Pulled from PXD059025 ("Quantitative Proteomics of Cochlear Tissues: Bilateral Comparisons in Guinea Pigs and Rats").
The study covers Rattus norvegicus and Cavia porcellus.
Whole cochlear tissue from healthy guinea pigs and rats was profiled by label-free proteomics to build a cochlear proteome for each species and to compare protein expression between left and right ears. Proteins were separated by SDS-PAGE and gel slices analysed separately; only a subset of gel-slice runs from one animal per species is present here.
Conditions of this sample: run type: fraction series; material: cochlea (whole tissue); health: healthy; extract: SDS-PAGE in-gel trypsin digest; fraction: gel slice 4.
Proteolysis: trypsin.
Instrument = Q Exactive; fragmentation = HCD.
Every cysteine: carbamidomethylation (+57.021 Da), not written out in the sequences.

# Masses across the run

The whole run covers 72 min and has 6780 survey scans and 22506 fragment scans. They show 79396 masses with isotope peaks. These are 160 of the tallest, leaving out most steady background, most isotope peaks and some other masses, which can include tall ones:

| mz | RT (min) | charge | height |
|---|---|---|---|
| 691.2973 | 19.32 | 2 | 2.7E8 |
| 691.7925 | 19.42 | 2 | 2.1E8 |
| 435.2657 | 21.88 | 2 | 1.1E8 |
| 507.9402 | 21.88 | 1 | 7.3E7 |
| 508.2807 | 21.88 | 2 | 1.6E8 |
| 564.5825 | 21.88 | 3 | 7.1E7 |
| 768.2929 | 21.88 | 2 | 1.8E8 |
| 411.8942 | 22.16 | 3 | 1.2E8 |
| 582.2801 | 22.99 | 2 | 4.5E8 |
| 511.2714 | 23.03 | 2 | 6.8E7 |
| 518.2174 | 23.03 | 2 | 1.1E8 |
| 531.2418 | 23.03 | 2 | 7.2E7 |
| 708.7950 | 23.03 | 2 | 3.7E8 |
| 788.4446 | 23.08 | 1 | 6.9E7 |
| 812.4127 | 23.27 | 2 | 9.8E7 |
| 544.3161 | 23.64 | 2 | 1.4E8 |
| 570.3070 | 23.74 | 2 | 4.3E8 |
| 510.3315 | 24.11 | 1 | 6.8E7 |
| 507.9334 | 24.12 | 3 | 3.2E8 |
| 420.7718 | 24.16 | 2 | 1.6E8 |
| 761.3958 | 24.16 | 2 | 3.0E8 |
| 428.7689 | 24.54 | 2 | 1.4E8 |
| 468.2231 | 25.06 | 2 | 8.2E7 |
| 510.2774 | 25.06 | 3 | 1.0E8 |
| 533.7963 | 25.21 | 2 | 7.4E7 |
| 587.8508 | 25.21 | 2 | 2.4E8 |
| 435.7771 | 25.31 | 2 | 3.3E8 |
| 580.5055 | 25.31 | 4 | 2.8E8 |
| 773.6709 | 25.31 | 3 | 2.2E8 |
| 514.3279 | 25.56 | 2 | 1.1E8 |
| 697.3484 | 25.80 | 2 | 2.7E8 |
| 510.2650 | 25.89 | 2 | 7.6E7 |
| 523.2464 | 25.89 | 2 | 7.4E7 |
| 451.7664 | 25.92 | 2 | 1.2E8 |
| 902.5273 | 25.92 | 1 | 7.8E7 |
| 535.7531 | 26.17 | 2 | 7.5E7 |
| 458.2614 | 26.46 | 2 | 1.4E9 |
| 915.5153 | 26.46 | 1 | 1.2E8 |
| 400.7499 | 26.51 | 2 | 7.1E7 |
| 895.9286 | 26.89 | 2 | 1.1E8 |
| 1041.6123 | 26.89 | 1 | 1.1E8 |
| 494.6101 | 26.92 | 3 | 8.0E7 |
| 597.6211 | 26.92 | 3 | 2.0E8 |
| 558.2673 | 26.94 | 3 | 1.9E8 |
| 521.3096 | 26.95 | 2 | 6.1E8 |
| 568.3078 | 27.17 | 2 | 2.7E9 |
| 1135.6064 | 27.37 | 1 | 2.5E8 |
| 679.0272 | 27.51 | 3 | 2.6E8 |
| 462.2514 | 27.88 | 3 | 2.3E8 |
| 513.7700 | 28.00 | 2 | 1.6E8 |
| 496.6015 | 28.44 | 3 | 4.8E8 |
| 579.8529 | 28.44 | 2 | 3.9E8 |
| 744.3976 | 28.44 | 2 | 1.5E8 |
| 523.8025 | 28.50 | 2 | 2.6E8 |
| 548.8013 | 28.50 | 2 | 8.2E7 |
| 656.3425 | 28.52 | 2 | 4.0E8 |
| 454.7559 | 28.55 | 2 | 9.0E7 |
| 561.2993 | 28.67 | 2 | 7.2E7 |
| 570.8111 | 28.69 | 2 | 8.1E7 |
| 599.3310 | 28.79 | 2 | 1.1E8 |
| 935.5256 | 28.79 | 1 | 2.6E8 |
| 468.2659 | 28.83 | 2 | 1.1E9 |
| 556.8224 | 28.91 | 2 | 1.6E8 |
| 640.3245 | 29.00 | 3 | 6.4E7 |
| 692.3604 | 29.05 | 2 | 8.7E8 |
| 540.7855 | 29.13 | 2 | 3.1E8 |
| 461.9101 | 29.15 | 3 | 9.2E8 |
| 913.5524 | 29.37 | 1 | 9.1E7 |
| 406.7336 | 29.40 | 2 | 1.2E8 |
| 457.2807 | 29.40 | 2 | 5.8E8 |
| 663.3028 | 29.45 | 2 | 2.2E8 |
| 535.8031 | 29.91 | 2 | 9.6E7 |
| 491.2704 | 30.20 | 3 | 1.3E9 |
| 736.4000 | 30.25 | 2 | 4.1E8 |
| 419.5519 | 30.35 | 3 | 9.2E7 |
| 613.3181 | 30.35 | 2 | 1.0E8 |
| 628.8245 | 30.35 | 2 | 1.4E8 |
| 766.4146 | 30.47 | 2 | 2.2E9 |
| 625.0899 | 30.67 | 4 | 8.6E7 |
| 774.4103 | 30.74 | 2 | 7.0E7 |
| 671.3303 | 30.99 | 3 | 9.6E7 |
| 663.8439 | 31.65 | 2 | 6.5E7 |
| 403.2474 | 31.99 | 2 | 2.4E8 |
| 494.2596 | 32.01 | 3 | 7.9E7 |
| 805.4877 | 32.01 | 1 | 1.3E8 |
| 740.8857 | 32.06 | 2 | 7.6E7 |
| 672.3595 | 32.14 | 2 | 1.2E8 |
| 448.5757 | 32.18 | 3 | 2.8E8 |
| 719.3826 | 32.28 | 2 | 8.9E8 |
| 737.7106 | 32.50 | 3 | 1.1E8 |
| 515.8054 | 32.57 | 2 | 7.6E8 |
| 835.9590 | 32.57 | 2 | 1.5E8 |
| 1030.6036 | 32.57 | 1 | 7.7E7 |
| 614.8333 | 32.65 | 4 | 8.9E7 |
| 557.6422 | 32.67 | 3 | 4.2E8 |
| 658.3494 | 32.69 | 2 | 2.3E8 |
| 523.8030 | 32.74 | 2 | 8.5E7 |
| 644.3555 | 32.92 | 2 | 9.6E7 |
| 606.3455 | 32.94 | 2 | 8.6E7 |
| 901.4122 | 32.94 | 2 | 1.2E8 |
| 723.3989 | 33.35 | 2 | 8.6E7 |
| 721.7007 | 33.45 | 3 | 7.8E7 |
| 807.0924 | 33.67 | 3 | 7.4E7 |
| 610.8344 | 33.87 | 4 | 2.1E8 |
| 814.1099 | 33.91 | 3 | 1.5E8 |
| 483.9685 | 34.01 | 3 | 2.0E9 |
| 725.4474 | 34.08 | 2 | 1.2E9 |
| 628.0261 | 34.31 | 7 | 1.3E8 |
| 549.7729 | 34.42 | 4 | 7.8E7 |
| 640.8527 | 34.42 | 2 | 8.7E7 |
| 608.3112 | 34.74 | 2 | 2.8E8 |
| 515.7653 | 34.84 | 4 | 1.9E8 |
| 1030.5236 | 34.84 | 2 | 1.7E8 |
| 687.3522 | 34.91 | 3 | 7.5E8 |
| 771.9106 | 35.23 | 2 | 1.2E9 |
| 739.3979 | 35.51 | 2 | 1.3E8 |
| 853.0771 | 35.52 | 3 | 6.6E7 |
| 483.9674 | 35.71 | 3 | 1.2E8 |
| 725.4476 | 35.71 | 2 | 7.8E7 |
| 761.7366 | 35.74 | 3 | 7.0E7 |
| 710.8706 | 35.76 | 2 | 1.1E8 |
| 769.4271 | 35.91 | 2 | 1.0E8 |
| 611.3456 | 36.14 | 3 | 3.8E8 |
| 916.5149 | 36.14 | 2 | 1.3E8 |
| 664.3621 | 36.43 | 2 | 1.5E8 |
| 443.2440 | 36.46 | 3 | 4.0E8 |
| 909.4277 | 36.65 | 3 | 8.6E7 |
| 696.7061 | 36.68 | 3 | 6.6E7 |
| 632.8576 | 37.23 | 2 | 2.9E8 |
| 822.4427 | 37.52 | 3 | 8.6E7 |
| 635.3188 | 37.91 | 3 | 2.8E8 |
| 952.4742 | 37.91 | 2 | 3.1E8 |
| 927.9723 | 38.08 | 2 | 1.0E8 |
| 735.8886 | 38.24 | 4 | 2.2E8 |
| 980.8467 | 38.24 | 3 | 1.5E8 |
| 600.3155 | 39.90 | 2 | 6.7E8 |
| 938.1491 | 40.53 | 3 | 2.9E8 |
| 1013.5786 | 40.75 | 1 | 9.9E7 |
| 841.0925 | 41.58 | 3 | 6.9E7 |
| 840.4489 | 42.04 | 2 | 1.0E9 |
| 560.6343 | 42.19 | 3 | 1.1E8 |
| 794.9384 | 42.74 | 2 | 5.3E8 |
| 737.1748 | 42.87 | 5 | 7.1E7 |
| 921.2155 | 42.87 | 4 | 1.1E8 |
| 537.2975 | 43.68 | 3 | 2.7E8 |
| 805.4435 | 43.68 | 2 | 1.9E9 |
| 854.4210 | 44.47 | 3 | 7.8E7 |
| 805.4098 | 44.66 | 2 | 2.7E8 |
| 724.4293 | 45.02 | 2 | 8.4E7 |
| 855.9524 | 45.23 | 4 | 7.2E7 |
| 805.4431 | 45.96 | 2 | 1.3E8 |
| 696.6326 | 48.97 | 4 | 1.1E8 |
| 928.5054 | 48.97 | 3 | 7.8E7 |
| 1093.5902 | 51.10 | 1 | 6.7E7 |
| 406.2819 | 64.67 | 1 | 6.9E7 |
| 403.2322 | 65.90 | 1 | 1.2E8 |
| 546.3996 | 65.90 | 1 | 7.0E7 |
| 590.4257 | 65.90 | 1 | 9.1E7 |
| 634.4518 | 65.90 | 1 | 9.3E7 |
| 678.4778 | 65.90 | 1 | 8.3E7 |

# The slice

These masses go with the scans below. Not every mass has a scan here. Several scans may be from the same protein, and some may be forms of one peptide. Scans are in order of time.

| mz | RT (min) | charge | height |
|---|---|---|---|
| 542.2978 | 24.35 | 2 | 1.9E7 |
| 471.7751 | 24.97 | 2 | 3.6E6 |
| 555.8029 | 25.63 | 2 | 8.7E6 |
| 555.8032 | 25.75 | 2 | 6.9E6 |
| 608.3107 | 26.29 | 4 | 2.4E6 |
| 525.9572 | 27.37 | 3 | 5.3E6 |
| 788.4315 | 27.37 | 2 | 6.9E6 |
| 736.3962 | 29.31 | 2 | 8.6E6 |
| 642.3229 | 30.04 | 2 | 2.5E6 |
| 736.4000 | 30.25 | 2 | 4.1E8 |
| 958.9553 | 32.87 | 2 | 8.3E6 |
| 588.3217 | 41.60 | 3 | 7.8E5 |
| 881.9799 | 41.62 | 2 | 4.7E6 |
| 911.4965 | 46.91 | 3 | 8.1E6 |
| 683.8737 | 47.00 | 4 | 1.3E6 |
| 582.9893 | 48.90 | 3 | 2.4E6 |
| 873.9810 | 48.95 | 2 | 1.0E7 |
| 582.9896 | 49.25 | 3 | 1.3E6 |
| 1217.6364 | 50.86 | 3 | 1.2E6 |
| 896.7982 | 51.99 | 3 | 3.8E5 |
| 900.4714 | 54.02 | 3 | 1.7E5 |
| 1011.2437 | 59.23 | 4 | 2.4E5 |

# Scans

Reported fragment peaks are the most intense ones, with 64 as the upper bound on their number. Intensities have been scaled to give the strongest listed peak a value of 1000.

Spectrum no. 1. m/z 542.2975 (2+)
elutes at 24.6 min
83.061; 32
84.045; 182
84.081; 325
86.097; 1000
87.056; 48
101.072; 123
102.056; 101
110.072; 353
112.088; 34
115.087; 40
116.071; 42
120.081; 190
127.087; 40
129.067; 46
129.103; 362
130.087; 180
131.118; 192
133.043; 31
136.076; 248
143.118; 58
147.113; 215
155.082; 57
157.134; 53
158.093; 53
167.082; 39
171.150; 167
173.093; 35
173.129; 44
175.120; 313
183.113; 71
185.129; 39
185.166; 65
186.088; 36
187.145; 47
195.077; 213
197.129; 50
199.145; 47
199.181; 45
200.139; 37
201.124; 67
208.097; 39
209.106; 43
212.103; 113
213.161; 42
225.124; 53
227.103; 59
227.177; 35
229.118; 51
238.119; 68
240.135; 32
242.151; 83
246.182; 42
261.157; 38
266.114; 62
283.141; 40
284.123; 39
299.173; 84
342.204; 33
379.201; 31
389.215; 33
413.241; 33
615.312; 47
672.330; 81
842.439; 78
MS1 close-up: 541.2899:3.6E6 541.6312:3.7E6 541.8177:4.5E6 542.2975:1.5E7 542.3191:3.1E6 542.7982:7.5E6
Peak labels:
84.045,Imm-E-H2O
86.097,Imm-L/I
101.072,Imm-Q
102.056,Imm-E
112.088,Imm-R-NH3
158.093,y1-NH3
175.120,y1
225.124,b2-NH3
242.151,b2
266.114,GPE-H2O internal
284.123,GPE internal
299.173,b3
389.215,y3
615.312,y5
672.330,y6
842.439,y8
Likeliest peptide: LQGLGPEVDR (99%)
Source protein: Cytoskeleton associated protein 4 (CKAP4, A0A286XJA8)

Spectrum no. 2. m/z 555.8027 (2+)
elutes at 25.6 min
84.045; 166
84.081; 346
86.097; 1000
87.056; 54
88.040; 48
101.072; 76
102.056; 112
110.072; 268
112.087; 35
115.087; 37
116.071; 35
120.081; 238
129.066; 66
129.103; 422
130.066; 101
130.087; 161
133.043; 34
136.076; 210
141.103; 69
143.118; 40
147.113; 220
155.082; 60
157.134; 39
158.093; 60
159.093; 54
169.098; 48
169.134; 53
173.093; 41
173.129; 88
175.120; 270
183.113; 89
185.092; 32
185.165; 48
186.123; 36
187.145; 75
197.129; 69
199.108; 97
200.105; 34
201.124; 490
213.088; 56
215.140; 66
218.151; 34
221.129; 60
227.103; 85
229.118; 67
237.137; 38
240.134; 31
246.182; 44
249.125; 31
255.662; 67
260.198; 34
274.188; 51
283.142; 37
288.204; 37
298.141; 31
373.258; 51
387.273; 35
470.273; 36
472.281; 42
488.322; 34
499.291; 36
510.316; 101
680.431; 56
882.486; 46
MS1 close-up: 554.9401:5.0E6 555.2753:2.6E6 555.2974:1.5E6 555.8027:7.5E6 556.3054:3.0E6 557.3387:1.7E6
Peak labels:
86.097,Imm-L/I
88.040,a1
110.072,Imm-H
112.087,Imm-R-NH3
158.093,y1-NH3
175.120,y1
201.124,a2
229.118,b2
274.188,y2
298.141,b3-H2O
373.258,y3
510.316,y4
882.486,y8
Likeliest peptide: DLSDGIHVVR (99%)
Source protein: Cytoskeleton associated protein 4 (CKAP4, A0A286XJA8)

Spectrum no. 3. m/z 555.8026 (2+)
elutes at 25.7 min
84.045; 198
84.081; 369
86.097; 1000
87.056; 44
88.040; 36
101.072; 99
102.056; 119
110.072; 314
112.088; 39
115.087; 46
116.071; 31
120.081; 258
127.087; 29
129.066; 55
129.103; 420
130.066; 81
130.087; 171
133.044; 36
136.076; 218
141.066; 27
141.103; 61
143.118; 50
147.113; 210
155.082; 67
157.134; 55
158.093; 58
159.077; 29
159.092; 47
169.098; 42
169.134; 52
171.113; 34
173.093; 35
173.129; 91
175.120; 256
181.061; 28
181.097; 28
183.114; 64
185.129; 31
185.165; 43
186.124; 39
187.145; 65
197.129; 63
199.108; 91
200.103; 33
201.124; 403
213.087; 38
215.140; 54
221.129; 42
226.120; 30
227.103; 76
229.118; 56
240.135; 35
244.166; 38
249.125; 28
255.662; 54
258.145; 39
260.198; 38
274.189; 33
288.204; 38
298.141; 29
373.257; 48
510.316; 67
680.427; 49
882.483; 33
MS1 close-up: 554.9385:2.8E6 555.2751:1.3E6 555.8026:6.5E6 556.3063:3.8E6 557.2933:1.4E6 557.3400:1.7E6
The same precursor as scan 2 and at about the same time. The peaks in common include that scan's b2, y1, y2, y3, y4 and y8.
Peak labels:
86.097,Imm-L/I
88.040,a1
110.072,Imm-H
112.088,Imm-R-NH3
158.093,y1-NH3
175.120,y1
201.124,a2
229.118,b2
274.189,y2
298.141,b3-H2O
373.257,y3
510.316,y4
680.427,y6
882.483,y8
Likeliest peptide: DLSDGIHVVR (99%)
Source protein: Cytoskeleton associated protein 4 (CKAP4, A0A286XJA8)

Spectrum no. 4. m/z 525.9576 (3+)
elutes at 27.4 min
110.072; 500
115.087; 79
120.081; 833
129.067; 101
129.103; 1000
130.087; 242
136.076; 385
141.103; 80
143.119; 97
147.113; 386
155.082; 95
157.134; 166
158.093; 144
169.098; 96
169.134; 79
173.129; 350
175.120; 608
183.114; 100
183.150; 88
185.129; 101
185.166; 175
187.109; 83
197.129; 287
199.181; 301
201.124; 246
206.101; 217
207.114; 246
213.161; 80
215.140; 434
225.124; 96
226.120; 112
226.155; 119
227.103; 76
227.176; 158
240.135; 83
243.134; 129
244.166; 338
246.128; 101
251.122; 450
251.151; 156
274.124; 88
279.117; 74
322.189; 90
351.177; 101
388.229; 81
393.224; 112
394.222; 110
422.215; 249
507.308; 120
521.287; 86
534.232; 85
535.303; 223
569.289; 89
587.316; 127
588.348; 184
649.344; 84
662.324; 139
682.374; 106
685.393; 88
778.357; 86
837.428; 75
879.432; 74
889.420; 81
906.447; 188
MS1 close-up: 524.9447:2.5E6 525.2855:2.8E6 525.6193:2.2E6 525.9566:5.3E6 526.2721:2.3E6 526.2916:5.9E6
Peak labels:
120.081,Imm-F
158.093,y1-NH3
175.120,y1
215.140,a2
225.124,b2-H2O
243.134,b2
322.189,y2
393.224,y3
521.287,y4
649.344,y5
889.420,y7-NH3
906.447,y7
Likeliest peptide: ELVSLKQEQQAFR (99%)
Source protein: Cytoskeleton associated protein 4 (CKAP4, A0A286XJA8)

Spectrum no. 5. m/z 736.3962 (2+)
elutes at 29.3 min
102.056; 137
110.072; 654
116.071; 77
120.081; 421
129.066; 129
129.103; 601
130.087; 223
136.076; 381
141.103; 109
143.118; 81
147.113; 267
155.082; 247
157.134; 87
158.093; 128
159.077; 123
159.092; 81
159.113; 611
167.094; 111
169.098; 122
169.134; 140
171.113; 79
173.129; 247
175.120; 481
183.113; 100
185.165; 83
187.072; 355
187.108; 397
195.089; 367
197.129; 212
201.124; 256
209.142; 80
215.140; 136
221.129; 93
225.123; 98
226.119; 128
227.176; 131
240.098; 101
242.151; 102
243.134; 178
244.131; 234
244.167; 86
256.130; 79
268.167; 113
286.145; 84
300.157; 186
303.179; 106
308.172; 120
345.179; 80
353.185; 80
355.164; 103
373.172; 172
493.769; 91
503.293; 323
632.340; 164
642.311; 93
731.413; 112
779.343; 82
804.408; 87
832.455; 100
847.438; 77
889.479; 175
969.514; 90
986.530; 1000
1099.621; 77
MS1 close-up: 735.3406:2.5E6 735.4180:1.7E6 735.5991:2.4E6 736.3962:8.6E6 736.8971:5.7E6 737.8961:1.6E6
Peak labels:
102.056,Imm-E
158.093,y1-NH3
159.113,a2
169.098,b2-H2O
175.120,y1
187.108,b2
226.119,b3-H2O
244.131,b3
256.130,PGT internal
268.167,LPG internal
300.157,GEL internal
303.179,y2
345.179,a4
355.164,b4-H2O
373.172,b4
493.769,y9^2+
503.293,y4
632.340,y5
731.413,y6
832.455,y7
889.479,y8
969.514,y9-NH3
986.530,y9
1099.621,y10
Likeliest peptide: SVGELPGTVESLQR (99%)
Source protein: Cytoskeleton associated protein 4 (CKAP4, A0A286XJA8)

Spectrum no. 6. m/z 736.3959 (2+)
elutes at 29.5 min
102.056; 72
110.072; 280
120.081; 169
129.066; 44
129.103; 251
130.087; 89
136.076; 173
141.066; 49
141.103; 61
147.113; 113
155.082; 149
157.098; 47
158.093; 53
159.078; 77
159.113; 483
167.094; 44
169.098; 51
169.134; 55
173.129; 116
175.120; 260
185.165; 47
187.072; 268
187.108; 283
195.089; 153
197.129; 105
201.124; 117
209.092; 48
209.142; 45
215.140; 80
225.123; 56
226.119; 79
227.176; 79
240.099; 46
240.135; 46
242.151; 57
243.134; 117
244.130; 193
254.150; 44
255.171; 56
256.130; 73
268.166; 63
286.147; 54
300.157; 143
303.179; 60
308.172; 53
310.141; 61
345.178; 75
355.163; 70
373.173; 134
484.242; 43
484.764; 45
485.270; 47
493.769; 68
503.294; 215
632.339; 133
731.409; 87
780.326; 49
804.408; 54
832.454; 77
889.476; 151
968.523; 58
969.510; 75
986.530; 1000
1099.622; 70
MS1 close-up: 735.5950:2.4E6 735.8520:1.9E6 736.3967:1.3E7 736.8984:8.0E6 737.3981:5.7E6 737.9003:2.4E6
The same precursor as scan 5 and at about the same time. Shared peaks include scan 5's y4, y5, y6, y7, y8, y9, y9^2+ and y10.
Peak labels:
102.056,Imm-E
129.103,VG-CO internal
141.066,GT-H2O internal
155.082,PG internal
157.098,VG internal
158.093,y1-NH3
159.078,GT internal
159.113,a2
169.098,b2-H2O
173.129,TV-CO internal
175.120,y1
187.072,GE internal
187.108,b2
201.124,TV internal
215.140,EL-CO internal
225.123,EL-H2O internal
226.119,b3-H2O
242.151,LQ internal
243.134,EL internal
244.130,b3
256.130,PGT internal
268.166,LPG internal
300.157,GEL internal
303.179,y2
345.178,a4
355.163,b4-H2O
373.173,b4
484.242,PGTVE internal
484.764,y9-H2O^2+
485.270,y9-H2O^2+ isotope
493.769,y9^2+
503.294,y4
632.339,y5
731.409,y6
832.454,y7
889.476,y8
968.523,y9-H2O
969.510,y9-NH3
986.530,y9
1099.622,y10
Likeliest peptide: SVGELPGTVESLQR (99%)
Source protein: Cytoskeleton associated protein 4 (CKAP4, A0A286XJA8)

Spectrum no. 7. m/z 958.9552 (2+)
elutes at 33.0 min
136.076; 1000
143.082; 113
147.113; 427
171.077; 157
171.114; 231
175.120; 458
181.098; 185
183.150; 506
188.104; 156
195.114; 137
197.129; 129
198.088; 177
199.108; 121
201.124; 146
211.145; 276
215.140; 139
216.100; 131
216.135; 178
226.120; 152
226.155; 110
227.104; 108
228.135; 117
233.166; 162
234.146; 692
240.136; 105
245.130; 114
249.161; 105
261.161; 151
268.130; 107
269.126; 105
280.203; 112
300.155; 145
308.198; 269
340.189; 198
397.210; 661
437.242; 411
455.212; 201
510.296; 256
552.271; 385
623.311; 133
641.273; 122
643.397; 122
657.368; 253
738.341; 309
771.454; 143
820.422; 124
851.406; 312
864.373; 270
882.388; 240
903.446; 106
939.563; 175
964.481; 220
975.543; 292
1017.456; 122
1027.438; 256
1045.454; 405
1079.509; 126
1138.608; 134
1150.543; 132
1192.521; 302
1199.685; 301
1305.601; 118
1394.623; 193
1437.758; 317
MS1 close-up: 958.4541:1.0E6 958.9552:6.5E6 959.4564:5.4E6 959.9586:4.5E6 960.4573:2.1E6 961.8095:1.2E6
Peak labels:
136.076,Imm-Y
147.113,y1
188.104,a2
198.088,b2-H2O
216.100,b2
216.135,y2-H2O
234.146,y2
308.198,PPI internal
340.189,PIE internal
397.210,y3
437.242,PPIE internal
455.212,PIED internal
510.296,y4
552.271,PPIED internal
657.368,y5
820.422,y6
851.406,y15^2+
964.481,y8
1079.509,y9
1150.543,y10
1394.623,y12
Likeliest peptide: NTPPIEDADGSYFLYSK (99%)
Source protein: Ig gamma-2 chain C region (P01862)

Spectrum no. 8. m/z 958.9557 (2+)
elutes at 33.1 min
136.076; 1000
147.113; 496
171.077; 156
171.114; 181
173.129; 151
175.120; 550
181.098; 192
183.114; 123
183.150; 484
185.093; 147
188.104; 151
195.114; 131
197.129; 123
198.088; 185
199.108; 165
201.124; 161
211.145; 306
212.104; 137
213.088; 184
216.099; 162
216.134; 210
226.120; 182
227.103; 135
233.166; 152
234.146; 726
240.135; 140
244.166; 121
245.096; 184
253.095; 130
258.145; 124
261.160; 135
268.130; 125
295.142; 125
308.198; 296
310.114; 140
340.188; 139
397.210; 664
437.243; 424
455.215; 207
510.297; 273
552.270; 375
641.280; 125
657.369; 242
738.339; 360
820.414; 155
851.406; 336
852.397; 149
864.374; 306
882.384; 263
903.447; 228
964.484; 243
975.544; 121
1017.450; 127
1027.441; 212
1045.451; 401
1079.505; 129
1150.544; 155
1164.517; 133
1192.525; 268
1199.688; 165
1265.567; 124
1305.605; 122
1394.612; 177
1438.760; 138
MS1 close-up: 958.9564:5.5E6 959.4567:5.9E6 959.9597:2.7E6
Same precursor as scan 7 and at about the same time. Shared peaks include that scan's y4, y5, y6, y8, y9, y10, y12 and y15^2+.
Peak labels:
136.076,Imm-Y
147.113,y1
188.104,a2
198.088,b2-H2O
216.099,b2
216.134,y2-H2O
234.146,y2
295.142,b3-H2O
308.198,PPI internal
340.188,PIE internal
397.210,y3
437.243,PPIE internal
455.215,PIED internal
510.297,y4
552.270,PPIED internal
641.280,PIEDAD internal
657.369,y5
820.414,y6
851.406,y15^2+
964.484,y8
1079.505,y9
1150.544,y10
1265.567,y11
1394.612,y12
Likeliest peptide: NTPPIEDADGSYFLYSK (99%)
Source protein: Ig gamma-2 chain C region (P01862)

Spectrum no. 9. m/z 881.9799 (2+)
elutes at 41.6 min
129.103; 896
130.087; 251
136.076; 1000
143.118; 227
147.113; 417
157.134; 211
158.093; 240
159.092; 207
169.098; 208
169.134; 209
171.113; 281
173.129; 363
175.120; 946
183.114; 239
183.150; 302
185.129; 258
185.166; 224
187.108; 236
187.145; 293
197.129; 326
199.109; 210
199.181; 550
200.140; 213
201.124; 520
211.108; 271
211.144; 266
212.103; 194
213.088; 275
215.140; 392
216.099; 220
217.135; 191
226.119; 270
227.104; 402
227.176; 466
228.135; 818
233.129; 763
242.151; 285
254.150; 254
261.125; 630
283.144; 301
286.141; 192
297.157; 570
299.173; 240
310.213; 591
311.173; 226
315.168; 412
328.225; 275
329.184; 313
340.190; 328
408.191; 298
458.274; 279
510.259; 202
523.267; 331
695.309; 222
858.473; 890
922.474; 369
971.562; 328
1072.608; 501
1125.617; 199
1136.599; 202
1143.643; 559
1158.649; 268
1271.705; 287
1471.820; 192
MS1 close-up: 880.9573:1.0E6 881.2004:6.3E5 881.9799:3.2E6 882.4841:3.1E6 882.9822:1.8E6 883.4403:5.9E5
Peak labels:
158.093,y1-NH3
175.120,y1
200.140,a2
211.108,b2-NH3
228.135,b2
297.157,b3-H2O
315.168,b3
458.274,y4-CH4SO
858.473,y8-CH4SO
922.474,y8
971.562,y9-CH4SO
1072.608,y10-CH4SO
1136.599,y10
1143.643,y11-CH4SO
1271.705,y12-CH4SO
1471.820,y14-CH4SO
Likeliest peptide: VQSLQATLGTLESM(+15.99)LR (90%)
Source protein: Cytoskeleton associated protein 4 (CKAP4, A0A286XJA8)

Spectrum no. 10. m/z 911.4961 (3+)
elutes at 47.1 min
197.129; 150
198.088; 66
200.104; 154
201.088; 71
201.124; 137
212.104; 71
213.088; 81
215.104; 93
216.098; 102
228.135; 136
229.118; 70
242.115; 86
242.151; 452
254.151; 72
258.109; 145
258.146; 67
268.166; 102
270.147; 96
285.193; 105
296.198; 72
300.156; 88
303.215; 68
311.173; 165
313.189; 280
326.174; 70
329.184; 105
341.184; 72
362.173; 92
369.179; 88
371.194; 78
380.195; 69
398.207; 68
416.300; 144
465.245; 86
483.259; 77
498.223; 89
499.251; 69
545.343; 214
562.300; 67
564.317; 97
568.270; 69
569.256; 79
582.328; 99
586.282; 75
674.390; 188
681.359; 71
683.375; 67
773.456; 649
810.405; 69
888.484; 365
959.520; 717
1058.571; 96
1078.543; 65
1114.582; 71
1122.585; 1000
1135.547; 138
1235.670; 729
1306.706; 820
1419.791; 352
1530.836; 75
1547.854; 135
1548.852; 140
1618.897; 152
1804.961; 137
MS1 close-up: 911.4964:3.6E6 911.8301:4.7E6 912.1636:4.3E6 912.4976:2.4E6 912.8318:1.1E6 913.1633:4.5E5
Peak labels:
198.088,QS-H2O internal
200.104,AQ internal
201.088,EA internal
201.124,TV internal
215.104,DV internal
216.098,QS internal
228.135,VQ internal
229.118,VE internal
242.151,b3
258.109,GEA internal
258.146,SLG internal
285.193,a4
300.156,LGE internal
303.215,y2
313.189,b4
329.184,y5-NH3^2+
371.194,LGEA internal
416.300,y3
483.259,b6-H2O
545.343,y4
582.328,b7-H2O
674.390,y5
773.456,y6
888.484,y7
959.520,y8
1114.582,b12
1122.585,y9
1235.670,y10
1306.706,y11
1419.791,y12
1530.836,y13-NH3
1547.854,y13
1548.852,y13 isotope
1618.897,y14
1804.961,y16
Likeliest peptide: AGLASTVQSLGEAQLALYADVEELKR (99%)
Source protein: Cytoskeleton associated protein 4 (CKAP4, A0A286XJA8)

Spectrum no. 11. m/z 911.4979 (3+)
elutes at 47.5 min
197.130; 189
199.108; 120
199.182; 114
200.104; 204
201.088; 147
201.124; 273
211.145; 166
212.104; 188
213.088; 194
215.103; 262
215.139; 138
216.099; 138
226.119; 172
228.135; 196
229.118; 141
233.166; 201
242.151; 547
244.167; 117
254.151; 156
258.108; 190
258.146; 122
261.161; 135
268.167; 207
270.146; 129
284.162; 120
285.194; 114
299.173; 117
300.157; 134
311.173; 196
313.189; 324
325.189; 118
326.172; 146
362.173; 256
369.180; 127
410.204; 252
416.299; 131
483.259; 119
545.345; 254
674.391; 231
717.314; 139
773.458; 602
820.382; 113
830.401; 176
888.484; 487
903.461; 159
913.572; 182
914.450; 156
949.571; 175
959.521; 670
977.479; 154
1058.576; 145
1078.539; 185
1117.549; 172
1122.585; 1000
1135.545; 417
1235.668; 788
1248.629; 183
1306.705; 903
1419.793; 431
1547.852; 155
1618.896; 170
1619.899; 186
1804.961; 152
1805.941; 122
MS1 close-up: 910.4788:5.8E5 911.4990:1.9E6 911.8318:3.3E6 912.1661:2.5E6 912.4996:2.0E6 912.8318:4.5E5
The same precursor as scan 10 and at about the same time. The peaks in common include scan 10's y8, y9, y10, y11, y12, y13, y14 and y16.
Peak labels:
200.104,AQ internal
201.088,EA internal
201.124,TV internal
215.103,DV internal
216.099,QS internal
228.135,VQ internal
229.118,VE internal
242.151,b3
258.108,GEA internal
258.146,SLG internal
285.194,a4
300.157,LGE internal
313.189,b4
416.299,y3
483.259,b6-H2O
545.345,y4
674.391,y5
773.458,y6
888.484,y7
959.521,y8
1122.585,y9
1235.668,y10
1306.705,y11
1419.793,y12
1547.852,y13
1618.896,y14
1619.899,y14 isotope
1804.961,y16
Likeliest peptide: AGLASTVQSLGEAQLALYADVEELKR (99%)
Source protein: Cytoskeleton associated protein 4 (CKAP4, A0A286XJA8)

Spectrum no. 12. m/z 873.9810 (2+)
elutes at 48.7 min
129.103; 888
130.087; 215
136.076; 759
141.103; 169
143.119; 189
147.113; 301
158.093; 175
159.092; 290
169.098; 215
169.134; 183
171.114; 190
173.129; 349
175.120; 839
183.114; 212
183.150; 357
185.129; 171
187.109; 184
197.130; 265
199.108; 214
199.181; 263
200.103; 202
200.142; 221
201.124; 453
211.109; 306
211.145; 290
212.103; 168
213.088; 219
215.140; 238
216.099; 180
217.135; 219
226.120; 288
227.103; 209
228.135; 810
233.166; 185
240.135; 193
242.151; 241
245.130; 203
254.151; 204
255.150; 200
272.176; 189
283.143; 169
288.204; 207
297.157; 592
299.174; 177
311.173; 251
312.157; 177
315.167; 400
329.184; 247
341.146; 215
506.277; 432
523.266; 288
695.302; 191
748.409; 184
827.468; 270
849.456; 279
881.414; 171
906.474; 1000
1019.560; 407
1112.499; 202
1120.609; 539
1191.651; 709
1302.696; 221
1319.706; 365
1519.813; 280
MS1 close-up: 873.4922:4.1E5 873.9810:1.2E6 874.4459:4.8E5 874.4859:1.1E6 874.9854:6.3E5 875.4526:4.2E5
Relative to scan 9, the neutral mass is about 16.00 Da lighter. Shared peaks include that scan's b2, b3 and y1. Shifted by that mass: scan 9's y8 to 906.474, y10 to 1120.609.
Peak labels:
143.119,LG-CO internal
158.093,y1-NH3
171.114,LG internal
173.129,SL-CO internal
175.120,y1
183.114,SL-H2O internal
197.130,TL-H2O internal
200.103,QA internal
200.142,a2
201.124,SL internal
211.109,b2-NH3
215.140,TL internal
216.099,QS internal
228.135,b2
242.151,LQ internal
288.204,y2
297.157,b3-H2O
311.173,QSL-H2O internal
315.167,b3
329.184,QSL internal
506.277,y4
748.409,y6
849.456,y7
906.474,y8
1019.560,y9
1120.609,y10
1191.651,y11
1319.706,y12
1519.813,y14
Likeliest peptide: VQSLQATLGTLESMLR (99%)
Source protein: Cytoskeleton associated protein 4 (CKAP4, A0A286XJA8)

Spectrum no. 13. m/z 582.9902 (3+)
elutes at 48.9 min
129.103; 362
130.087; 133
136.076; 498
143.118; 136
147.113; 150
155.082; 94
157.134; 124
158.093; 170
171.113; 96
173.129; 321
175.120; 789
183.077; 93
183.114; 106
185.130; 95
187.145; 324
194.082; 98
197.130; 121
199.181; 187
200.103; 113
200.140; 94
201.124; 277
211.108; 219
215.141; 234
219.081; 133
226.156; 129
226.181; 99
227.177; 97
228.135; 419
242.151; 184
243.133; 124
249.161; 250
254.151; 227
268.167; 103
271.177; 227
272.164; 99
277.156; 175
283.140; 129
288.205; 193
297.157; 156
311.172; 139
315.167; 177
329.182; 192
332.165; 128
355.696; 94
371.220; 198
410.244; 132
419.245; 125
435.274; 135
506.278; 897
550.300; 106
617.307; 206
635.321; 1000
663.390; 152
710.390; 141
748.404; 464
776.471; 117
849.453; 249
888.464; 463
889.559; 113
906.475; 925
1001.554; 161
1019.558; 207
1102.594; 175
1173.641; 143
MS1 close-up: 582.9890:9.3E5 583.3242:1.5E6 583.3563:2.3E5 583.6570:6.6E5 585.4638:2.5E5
The same neutral mass as scan 12, at another charge and at about the same time. The peaks in common include that scan's b3, y1, y2, y4, y6, y7, y8 and y9.
Peak labels:
143.118,LG-CO internal
158.093,y1-NH3
171.113,LG internal
173.129,SL-CO internal
175.120,y1
183.114,SL-H2O internal
187.145,TL-CO internal
197.130,TL-H2O internal
200.103,QA internal
200.140,a2
201.124,SL internal
211.108,b2-NH3
215.141,TL internal
219.081,SM internal
228.135,b2
242.151,LQ internal
243.133,LE internal
254.151,TLG-H2O internal
271.177,y2-NH3
272.164,TLG internal
288.205,y2
297.157,b3-H2O
311.172,QSL-H2O internal
315.167,b3
329.182,QSL internal
332.165,SML internal
410.244,b4-H2O
419.245,y3
506.278,y4
617.307,y5-H2O
635.321,y5
710.390,b7-H2O
748.404,y6
849.453,y7
888.464,y8-H2O
906.475,y8
1001.554,y9-H2O
1019.558,y9
1102.594,y10-H2O
1173.641,y11-H2O
Likeliest peptide: VQSLQATLGTLESMLR (99%)
Source protein: Cytoskeleton associated protein 4 (CKAP4, A0A286XJA8)

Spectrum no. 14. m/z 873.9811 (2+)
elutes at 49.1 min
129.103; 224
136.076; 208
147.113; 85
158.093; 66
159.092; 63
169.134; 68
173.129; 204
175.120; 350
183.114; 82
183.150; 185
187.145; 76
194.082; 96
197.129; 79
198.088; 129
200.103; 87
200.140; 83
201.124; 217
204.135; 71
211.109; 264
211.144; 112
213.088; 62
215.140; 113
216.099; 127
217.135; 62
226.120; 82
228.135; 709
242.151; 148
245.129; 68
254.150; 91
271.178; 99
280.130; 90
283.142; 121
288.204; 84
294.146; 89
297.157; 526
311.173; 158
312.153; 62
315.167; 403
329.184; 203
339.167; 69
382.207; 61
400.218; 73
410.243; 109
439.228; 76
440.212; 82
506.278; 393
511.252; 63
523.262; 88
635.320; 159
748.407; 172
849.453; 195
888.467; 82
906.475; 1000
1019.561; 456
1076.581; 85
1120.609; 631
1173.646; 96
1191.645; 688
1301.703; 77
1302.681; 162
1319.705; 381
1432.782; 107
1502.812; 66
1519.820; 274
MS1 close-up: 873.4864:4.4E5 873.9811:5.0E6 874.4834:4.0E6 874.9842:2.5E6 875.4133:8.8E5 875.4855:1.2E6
Same precursor as scan 12 and at about the same time. The peaks in common include scan 12's y6, y7, y8, y9, y10, y11, y12 and y14.
Peak labels:
158.093,y1-NH3
173.129,SL-CO internal
175.120,y1
183.114,SL-H2O internal
187.145,TL-CO internal
197.129,TL-H2O internal
198.088,QS-H2O internal
200.103,QA internal
200.140,a2
201.124,SL internal
211.109,b2-NH3
215.140,TL internal
216.099,QS internal
228.135,b2
242.151,LQ internal
271.178,y2-NH3
288.204,y2
297.157,b3-H2O
311.173,QSL-H2O internal
315.167,b3
329.184,QSL internal
400.218,SLQA internal
410.243,b4-H2O
506.278,y4
635.320,y5
748.407,y6
849.453,y7
888.467,y8-H2O
906.475,y8
1019.561,y9
1120.609,y10
1191.645,y11
1301.703,y12-H2O
1302.681,y12-NH3
1319.705,y12
1432.782,y13
1519.820,y14
Likeliest peptide: VQSLQATLGTLESMLR (99%)
Source protein: Cytoskeleton associated protein 4 (CKAP4, A0A286XJA8)

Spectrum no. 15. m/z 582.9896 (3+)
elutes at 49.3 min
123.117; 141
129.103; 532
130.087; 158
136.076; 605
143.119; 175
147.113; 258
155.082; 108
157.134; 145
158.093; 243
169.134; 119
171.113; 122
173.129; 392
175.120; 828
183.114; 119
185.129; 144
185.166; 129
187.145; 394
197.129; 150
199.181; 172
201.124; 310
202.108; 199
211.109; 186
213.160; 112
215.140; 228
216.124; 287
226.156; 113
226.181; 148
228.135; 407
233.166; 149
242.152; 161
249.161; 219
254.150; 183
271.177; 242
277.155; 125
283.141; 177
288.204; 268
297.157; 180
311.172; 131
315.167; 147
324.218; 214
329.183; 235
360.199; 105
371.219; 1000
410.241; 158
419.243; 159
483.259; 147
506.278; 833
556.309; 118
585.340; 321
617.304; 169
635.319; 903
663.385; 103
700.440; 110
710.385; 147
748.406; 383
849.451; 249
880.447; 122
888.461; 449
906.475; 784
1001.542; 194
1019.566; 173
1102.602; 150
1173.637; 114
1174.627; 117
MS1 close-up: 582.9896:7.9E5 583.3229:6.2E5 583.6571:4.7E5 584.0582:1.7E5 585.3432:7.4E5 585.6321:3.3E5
Same neutral mass as scan 12, at another charge. The peaks in common include that scan's b3, y1, y2, y4, y6, y7, y8 and y9.
Peak labels:
143.119,LG-CO internal
158.093,y1-NH3
171.113,LG internal
173.129,SL-CO internal
175.120,y1
183.114,SL-H2O internal
187.145,TL-CO internal
197.129,TL-H2O internal
201.124,SL internal
211.109,b2-NH3
215.140,TL internal
228.135,b2
242.152,LQ internal
271.177,y2-NH3
288.204,y2
297.157,b3-H2O
311.172,QSL-H2O internal
315.167,b3
329.183,QSL internal
410.241,b4-H2O
419.243,y3
506.278,y4
556.309,b5
617.304,y5-H2O
635.319,y5
710.385,b7-H2O
748.406,y6
849.451,y7
888.461,y8-H2O
906.475,y8
1001.542,y9-H2O
1019.566,y9
1102.602,y10-H2O
1173.637,y11-H2O
1174.627,y11-NH3
Likeliest peptide: VQSLQATLGTLESMLR (99%)
Source protein: Cytoskeleton associated protein 4 (CKAP4, A0A286XJA8)

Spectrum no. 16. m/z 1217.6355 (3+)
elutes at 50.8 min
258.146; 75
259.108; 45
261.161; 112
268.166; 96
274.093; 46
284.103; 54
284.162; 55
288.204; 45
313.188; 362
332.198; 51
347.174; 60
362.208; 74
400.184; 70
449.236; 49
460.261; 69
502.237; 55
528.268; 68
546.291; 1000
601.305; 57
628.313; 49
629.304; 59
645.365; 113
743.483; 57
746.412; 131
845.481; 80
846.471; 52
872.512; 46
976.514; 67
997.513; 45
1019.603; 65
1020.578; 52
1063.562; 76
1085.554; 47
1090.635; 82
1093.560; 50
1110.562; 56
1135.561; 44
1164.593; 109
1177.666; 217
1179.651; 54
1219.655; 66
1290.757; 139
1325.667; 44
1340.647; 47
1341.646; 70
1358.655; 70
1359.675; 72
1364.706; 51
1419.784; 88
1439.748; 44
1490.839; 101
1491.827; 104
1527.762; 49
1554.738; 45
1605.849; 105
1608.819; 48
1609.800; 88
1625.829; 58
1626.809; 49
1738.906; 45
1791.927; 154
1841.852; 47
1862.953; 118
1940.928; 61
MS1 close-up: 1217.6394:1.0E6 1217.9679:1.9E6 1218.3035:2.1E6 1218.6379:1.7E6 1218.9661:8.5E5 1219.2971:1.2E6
Peak labels:
258.146,y2-NH3
268.166,PAV internal
284.103,b2-NH3
284.162,VPS internal
362.208,y3
400.184,PSSQ internal
449.236,y4
528.268,y5-H2O
546.291,y5
629.304,b6
645.365,y6
746.412,y7
845.481,y8
976.514,y9
1063.562,y10
1135.561,b22-NH3^2+
1164.593,y11
1340.647,b13-H2O
1341.646,b13-NH3
1358.655,b13
1364.706,y13
1527.762,y14
1625.829,b16
1738.906,b17
Likeliest peptide: WNSGALTSGVHTFPAVLQSGLYSLTSMVTVPSSQK (90%)
Source protein: Ig gamma-2 chain C region (P01862)
Likely co-fragmented peptide: LFAQLAGEDAEISAFELQTILR/2 at m/z 1218.16, with b2 261.161, y2 288.204, b3 332.198, b4 460.261, y6 743.483, y9 1090.635, y10 1177.666, y12 1419.784, y14 1605.849, y16 1791.927, y17 1862.953

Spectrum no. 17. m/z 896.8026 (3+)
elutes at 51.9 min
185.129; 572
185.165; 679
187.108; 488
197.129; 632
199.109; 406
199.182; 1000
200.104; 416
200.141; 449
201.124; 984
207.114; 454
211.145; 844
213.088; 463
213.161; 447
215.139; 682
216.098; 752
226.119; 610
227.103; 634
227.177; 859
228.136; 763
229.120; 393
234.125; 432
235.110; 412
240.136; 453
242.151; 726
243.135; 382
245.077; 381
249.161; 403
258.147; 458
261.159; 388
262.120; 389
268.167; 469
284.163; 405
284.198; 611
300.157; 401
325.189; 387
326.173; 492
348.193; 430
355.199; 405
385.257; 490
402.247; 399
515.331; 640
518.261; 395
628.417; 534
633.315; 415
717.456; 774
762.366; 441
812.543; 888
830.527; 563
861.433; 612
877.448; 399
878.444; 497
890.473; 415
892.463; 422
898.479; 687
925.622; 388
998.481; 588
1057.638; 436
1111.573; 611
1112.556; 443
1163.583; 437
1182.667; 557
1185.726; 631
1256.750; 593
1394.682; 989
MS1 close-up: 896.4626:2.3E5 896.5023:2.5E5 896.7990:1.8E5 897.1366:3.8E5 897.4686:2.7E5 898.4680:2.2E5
Peak labels:
187.108,b2
268.167,b3-H2O
633.315,y5
762.366,y6
861.433,y7
998.481,y8
1111.573,y9
1112.556,b19-H2O^2+
1394.682,y12
Likeliest peptide: VSVTCLIINFFPADIHVEWASNR (90%)
Source protein: Ig gamma-2 chain C region (P01862)

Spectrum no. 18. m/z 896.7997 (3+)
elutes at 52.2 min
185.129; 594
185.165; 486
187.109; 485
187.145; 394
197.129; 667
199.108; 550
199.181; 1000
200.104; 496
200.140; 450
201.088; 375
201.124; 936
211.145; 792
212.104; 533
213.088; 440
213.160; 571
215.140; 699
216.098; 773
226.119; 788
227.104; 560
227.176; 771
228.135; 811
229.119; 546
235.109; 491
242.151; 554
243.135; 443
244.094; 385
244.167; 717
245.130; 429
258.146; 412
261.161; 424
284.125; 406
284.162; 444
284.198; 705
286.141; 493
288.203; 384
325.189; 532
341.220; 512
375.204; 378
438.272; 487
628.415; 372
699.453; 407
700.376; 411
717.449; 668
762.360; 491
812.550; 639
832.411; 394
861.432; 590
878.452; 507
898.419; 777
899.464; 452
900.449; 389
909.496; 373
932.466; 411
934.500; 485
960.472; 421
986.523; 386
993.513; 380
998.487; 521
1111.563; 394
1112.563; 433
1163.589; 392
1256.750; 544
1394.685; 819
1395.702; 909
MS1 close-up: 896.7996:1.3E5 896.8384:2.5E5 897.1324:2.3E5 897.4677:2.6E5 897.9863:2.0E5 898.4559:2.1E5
Same precursor as scan 17 and at about the same time. Recurring here: scan 17's b2, y6, y7, y8, y9 and y12.
Peak labels:
187.109,b2
762.360,y6
861.432,y7
998.487,y8
1111.563,y9
1112.563,b19-H2O^2+
1394.685,y12
Likeliest peptide: VSVTCLIINFFPADIHVEWASNR (90%)
Source protein: Ig gamma-2 chain C region (P01862)

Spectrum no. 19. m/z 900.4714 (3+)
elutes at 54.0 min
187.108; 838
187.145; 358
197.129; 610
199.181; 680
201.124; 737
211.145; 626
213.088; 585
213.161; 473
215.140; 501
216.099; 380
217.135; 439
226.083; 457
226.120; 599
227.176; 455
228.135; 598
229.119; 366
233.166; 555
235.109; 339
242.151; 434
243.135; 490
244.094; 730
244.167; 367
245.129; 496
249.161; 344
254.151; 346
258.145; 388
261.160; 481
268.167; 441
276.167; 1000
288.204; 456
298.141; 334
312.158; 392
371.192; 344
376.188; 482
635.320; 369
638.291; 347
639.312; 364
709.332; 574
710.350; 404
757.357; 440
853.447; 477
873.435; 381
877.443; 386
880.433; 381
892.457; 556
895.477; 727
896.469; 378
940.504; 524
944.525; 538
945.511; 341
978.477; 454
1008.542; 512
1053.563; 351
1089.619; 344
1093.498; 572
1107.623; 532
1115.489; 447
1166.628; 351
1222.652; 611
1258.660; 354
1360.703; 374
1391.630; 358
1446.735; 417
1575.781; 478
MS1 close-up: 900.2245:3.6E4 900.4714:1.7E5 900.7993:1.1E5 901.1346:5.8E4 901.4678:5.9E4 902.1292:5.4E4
Peak labels:
216.099,a2
226.083,b2-H2O
244.094,b2
276.167,y2
371.192,QLE internal
635.320,y5
895.477,y7
1008.542,y8
1089.619,y9-H2O
1107.623,y9
1222.652,y10
1446.735,y12
1575.781,y13
Likeliest peptide: QDVGQLEQLIESHDVIFLLMDTR (90%)
Source protein: Ubiquitin-like modifier-activating enzyme ATG7 (ATG7, A0A286XDX7)

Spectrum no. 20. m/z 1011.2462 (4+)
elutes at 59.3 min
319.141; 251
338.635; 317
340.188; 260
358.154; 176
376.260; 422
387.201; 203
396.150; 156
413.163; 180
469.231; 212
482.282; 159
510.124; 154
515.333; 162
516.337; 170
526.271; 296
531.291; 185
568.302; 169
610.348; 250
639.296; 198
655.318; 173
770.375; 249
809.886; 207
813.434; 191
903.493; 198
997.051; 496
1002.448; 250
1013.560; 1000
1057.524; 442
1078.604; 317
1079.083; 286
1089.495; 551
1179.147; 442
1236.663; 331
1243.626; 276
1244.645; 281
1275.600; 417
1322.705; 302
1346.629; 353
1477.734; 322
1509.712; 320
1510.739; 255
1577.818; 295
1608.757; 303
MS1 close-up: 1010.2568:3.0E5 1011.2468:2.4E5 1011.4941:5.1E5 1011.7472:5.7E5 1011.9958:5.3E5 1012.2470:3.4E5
Peak labels: -
Likeliest peptide: no peptide assigned

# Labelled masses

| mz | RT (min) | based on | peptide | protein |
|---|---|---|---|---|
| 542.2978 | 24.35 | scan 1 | LQGLGPEVDR | CKAP4 |
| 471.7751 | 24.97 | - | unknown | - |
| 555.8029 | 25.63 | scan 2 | DLSDGIHVVR | CKAP4 |
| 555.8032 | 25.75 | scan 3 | DLSDGIHVVR | CKAP4 |
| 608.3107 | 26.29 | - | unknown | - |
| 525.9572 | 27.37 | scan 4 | ELVSLKQEQQAFR | CKAP4 |
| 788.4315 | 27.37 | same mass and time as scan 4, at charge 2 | ELVSLKQEQQAFR | CKAP4 |
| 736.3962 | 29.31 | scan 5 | SVGELPGTVESLQR | CKAP4 |
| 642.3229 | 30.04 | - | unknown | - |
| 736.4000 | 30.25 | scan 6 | SVGELPGTVESLQR | CKAP4 |
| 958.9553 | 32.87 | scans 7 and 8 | NTPPIEDADGSYFLYSK | Ig gamma-2 chain C region (P01862) |
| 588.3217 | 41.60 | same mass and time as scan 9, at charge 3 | VQSLQATLGTLESM(+15.99)LR | CKAP4 |
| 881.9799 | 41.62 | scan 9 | VQSLQATLGTLESM(+15.99)LR | CKAP4 |
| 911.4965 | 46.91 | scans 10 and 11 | AGLASTVQSLGEAQLALYADVEELKR | CKAP4 |
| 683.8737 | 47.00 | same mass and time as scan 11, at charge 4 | AGLASTVQSLGEAQLALYADVEELKR | CKAP4 |
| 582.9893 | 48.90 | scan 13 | VQSLQATLGTLESMLR | CKAP4 |
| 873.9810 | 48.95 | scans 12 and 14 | VQSLQATLGTLESMLR | CKAP4 |
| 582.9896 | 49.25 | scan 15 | VQSLQATLGTLESMLR | CKAP4 |
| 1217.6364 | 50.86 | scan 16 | WNSGALTSGVHTFPAVLQSGLYSLTSMVTVPSSQK | Ig gamma-2 chain C region (P01862) |
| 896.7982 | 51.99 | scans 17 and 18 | VSVTCLIINFFPADIHVEWASNR | Ig gamma-2 chain C region (P01862) |
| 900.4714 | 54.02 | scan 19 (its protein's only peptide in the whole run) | QDVGQLEQLIESHDVIFLLMDTR | ATG7 (rests on one peptide) |
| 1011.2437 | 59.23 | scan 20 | unknown | - |

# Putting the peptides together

- Scans 1, 2, 3, 4, 5, 6, 9, 10, 11, 12, 13, 14 and 15: 6 peptides of Cytoskeleton associated protein 4 (CKAP4, A0A286XJA8). These scans cover residues 90-105, 142-151, 255-267 and 383-432 of its 527 residues.
- Scans 7, 8, 16, 17 and 18: 3 peptides of Ig gamma-2 chain C region (P01862). These scans cover residues 42-76, 244-266 and 276-292 of its 329 residues.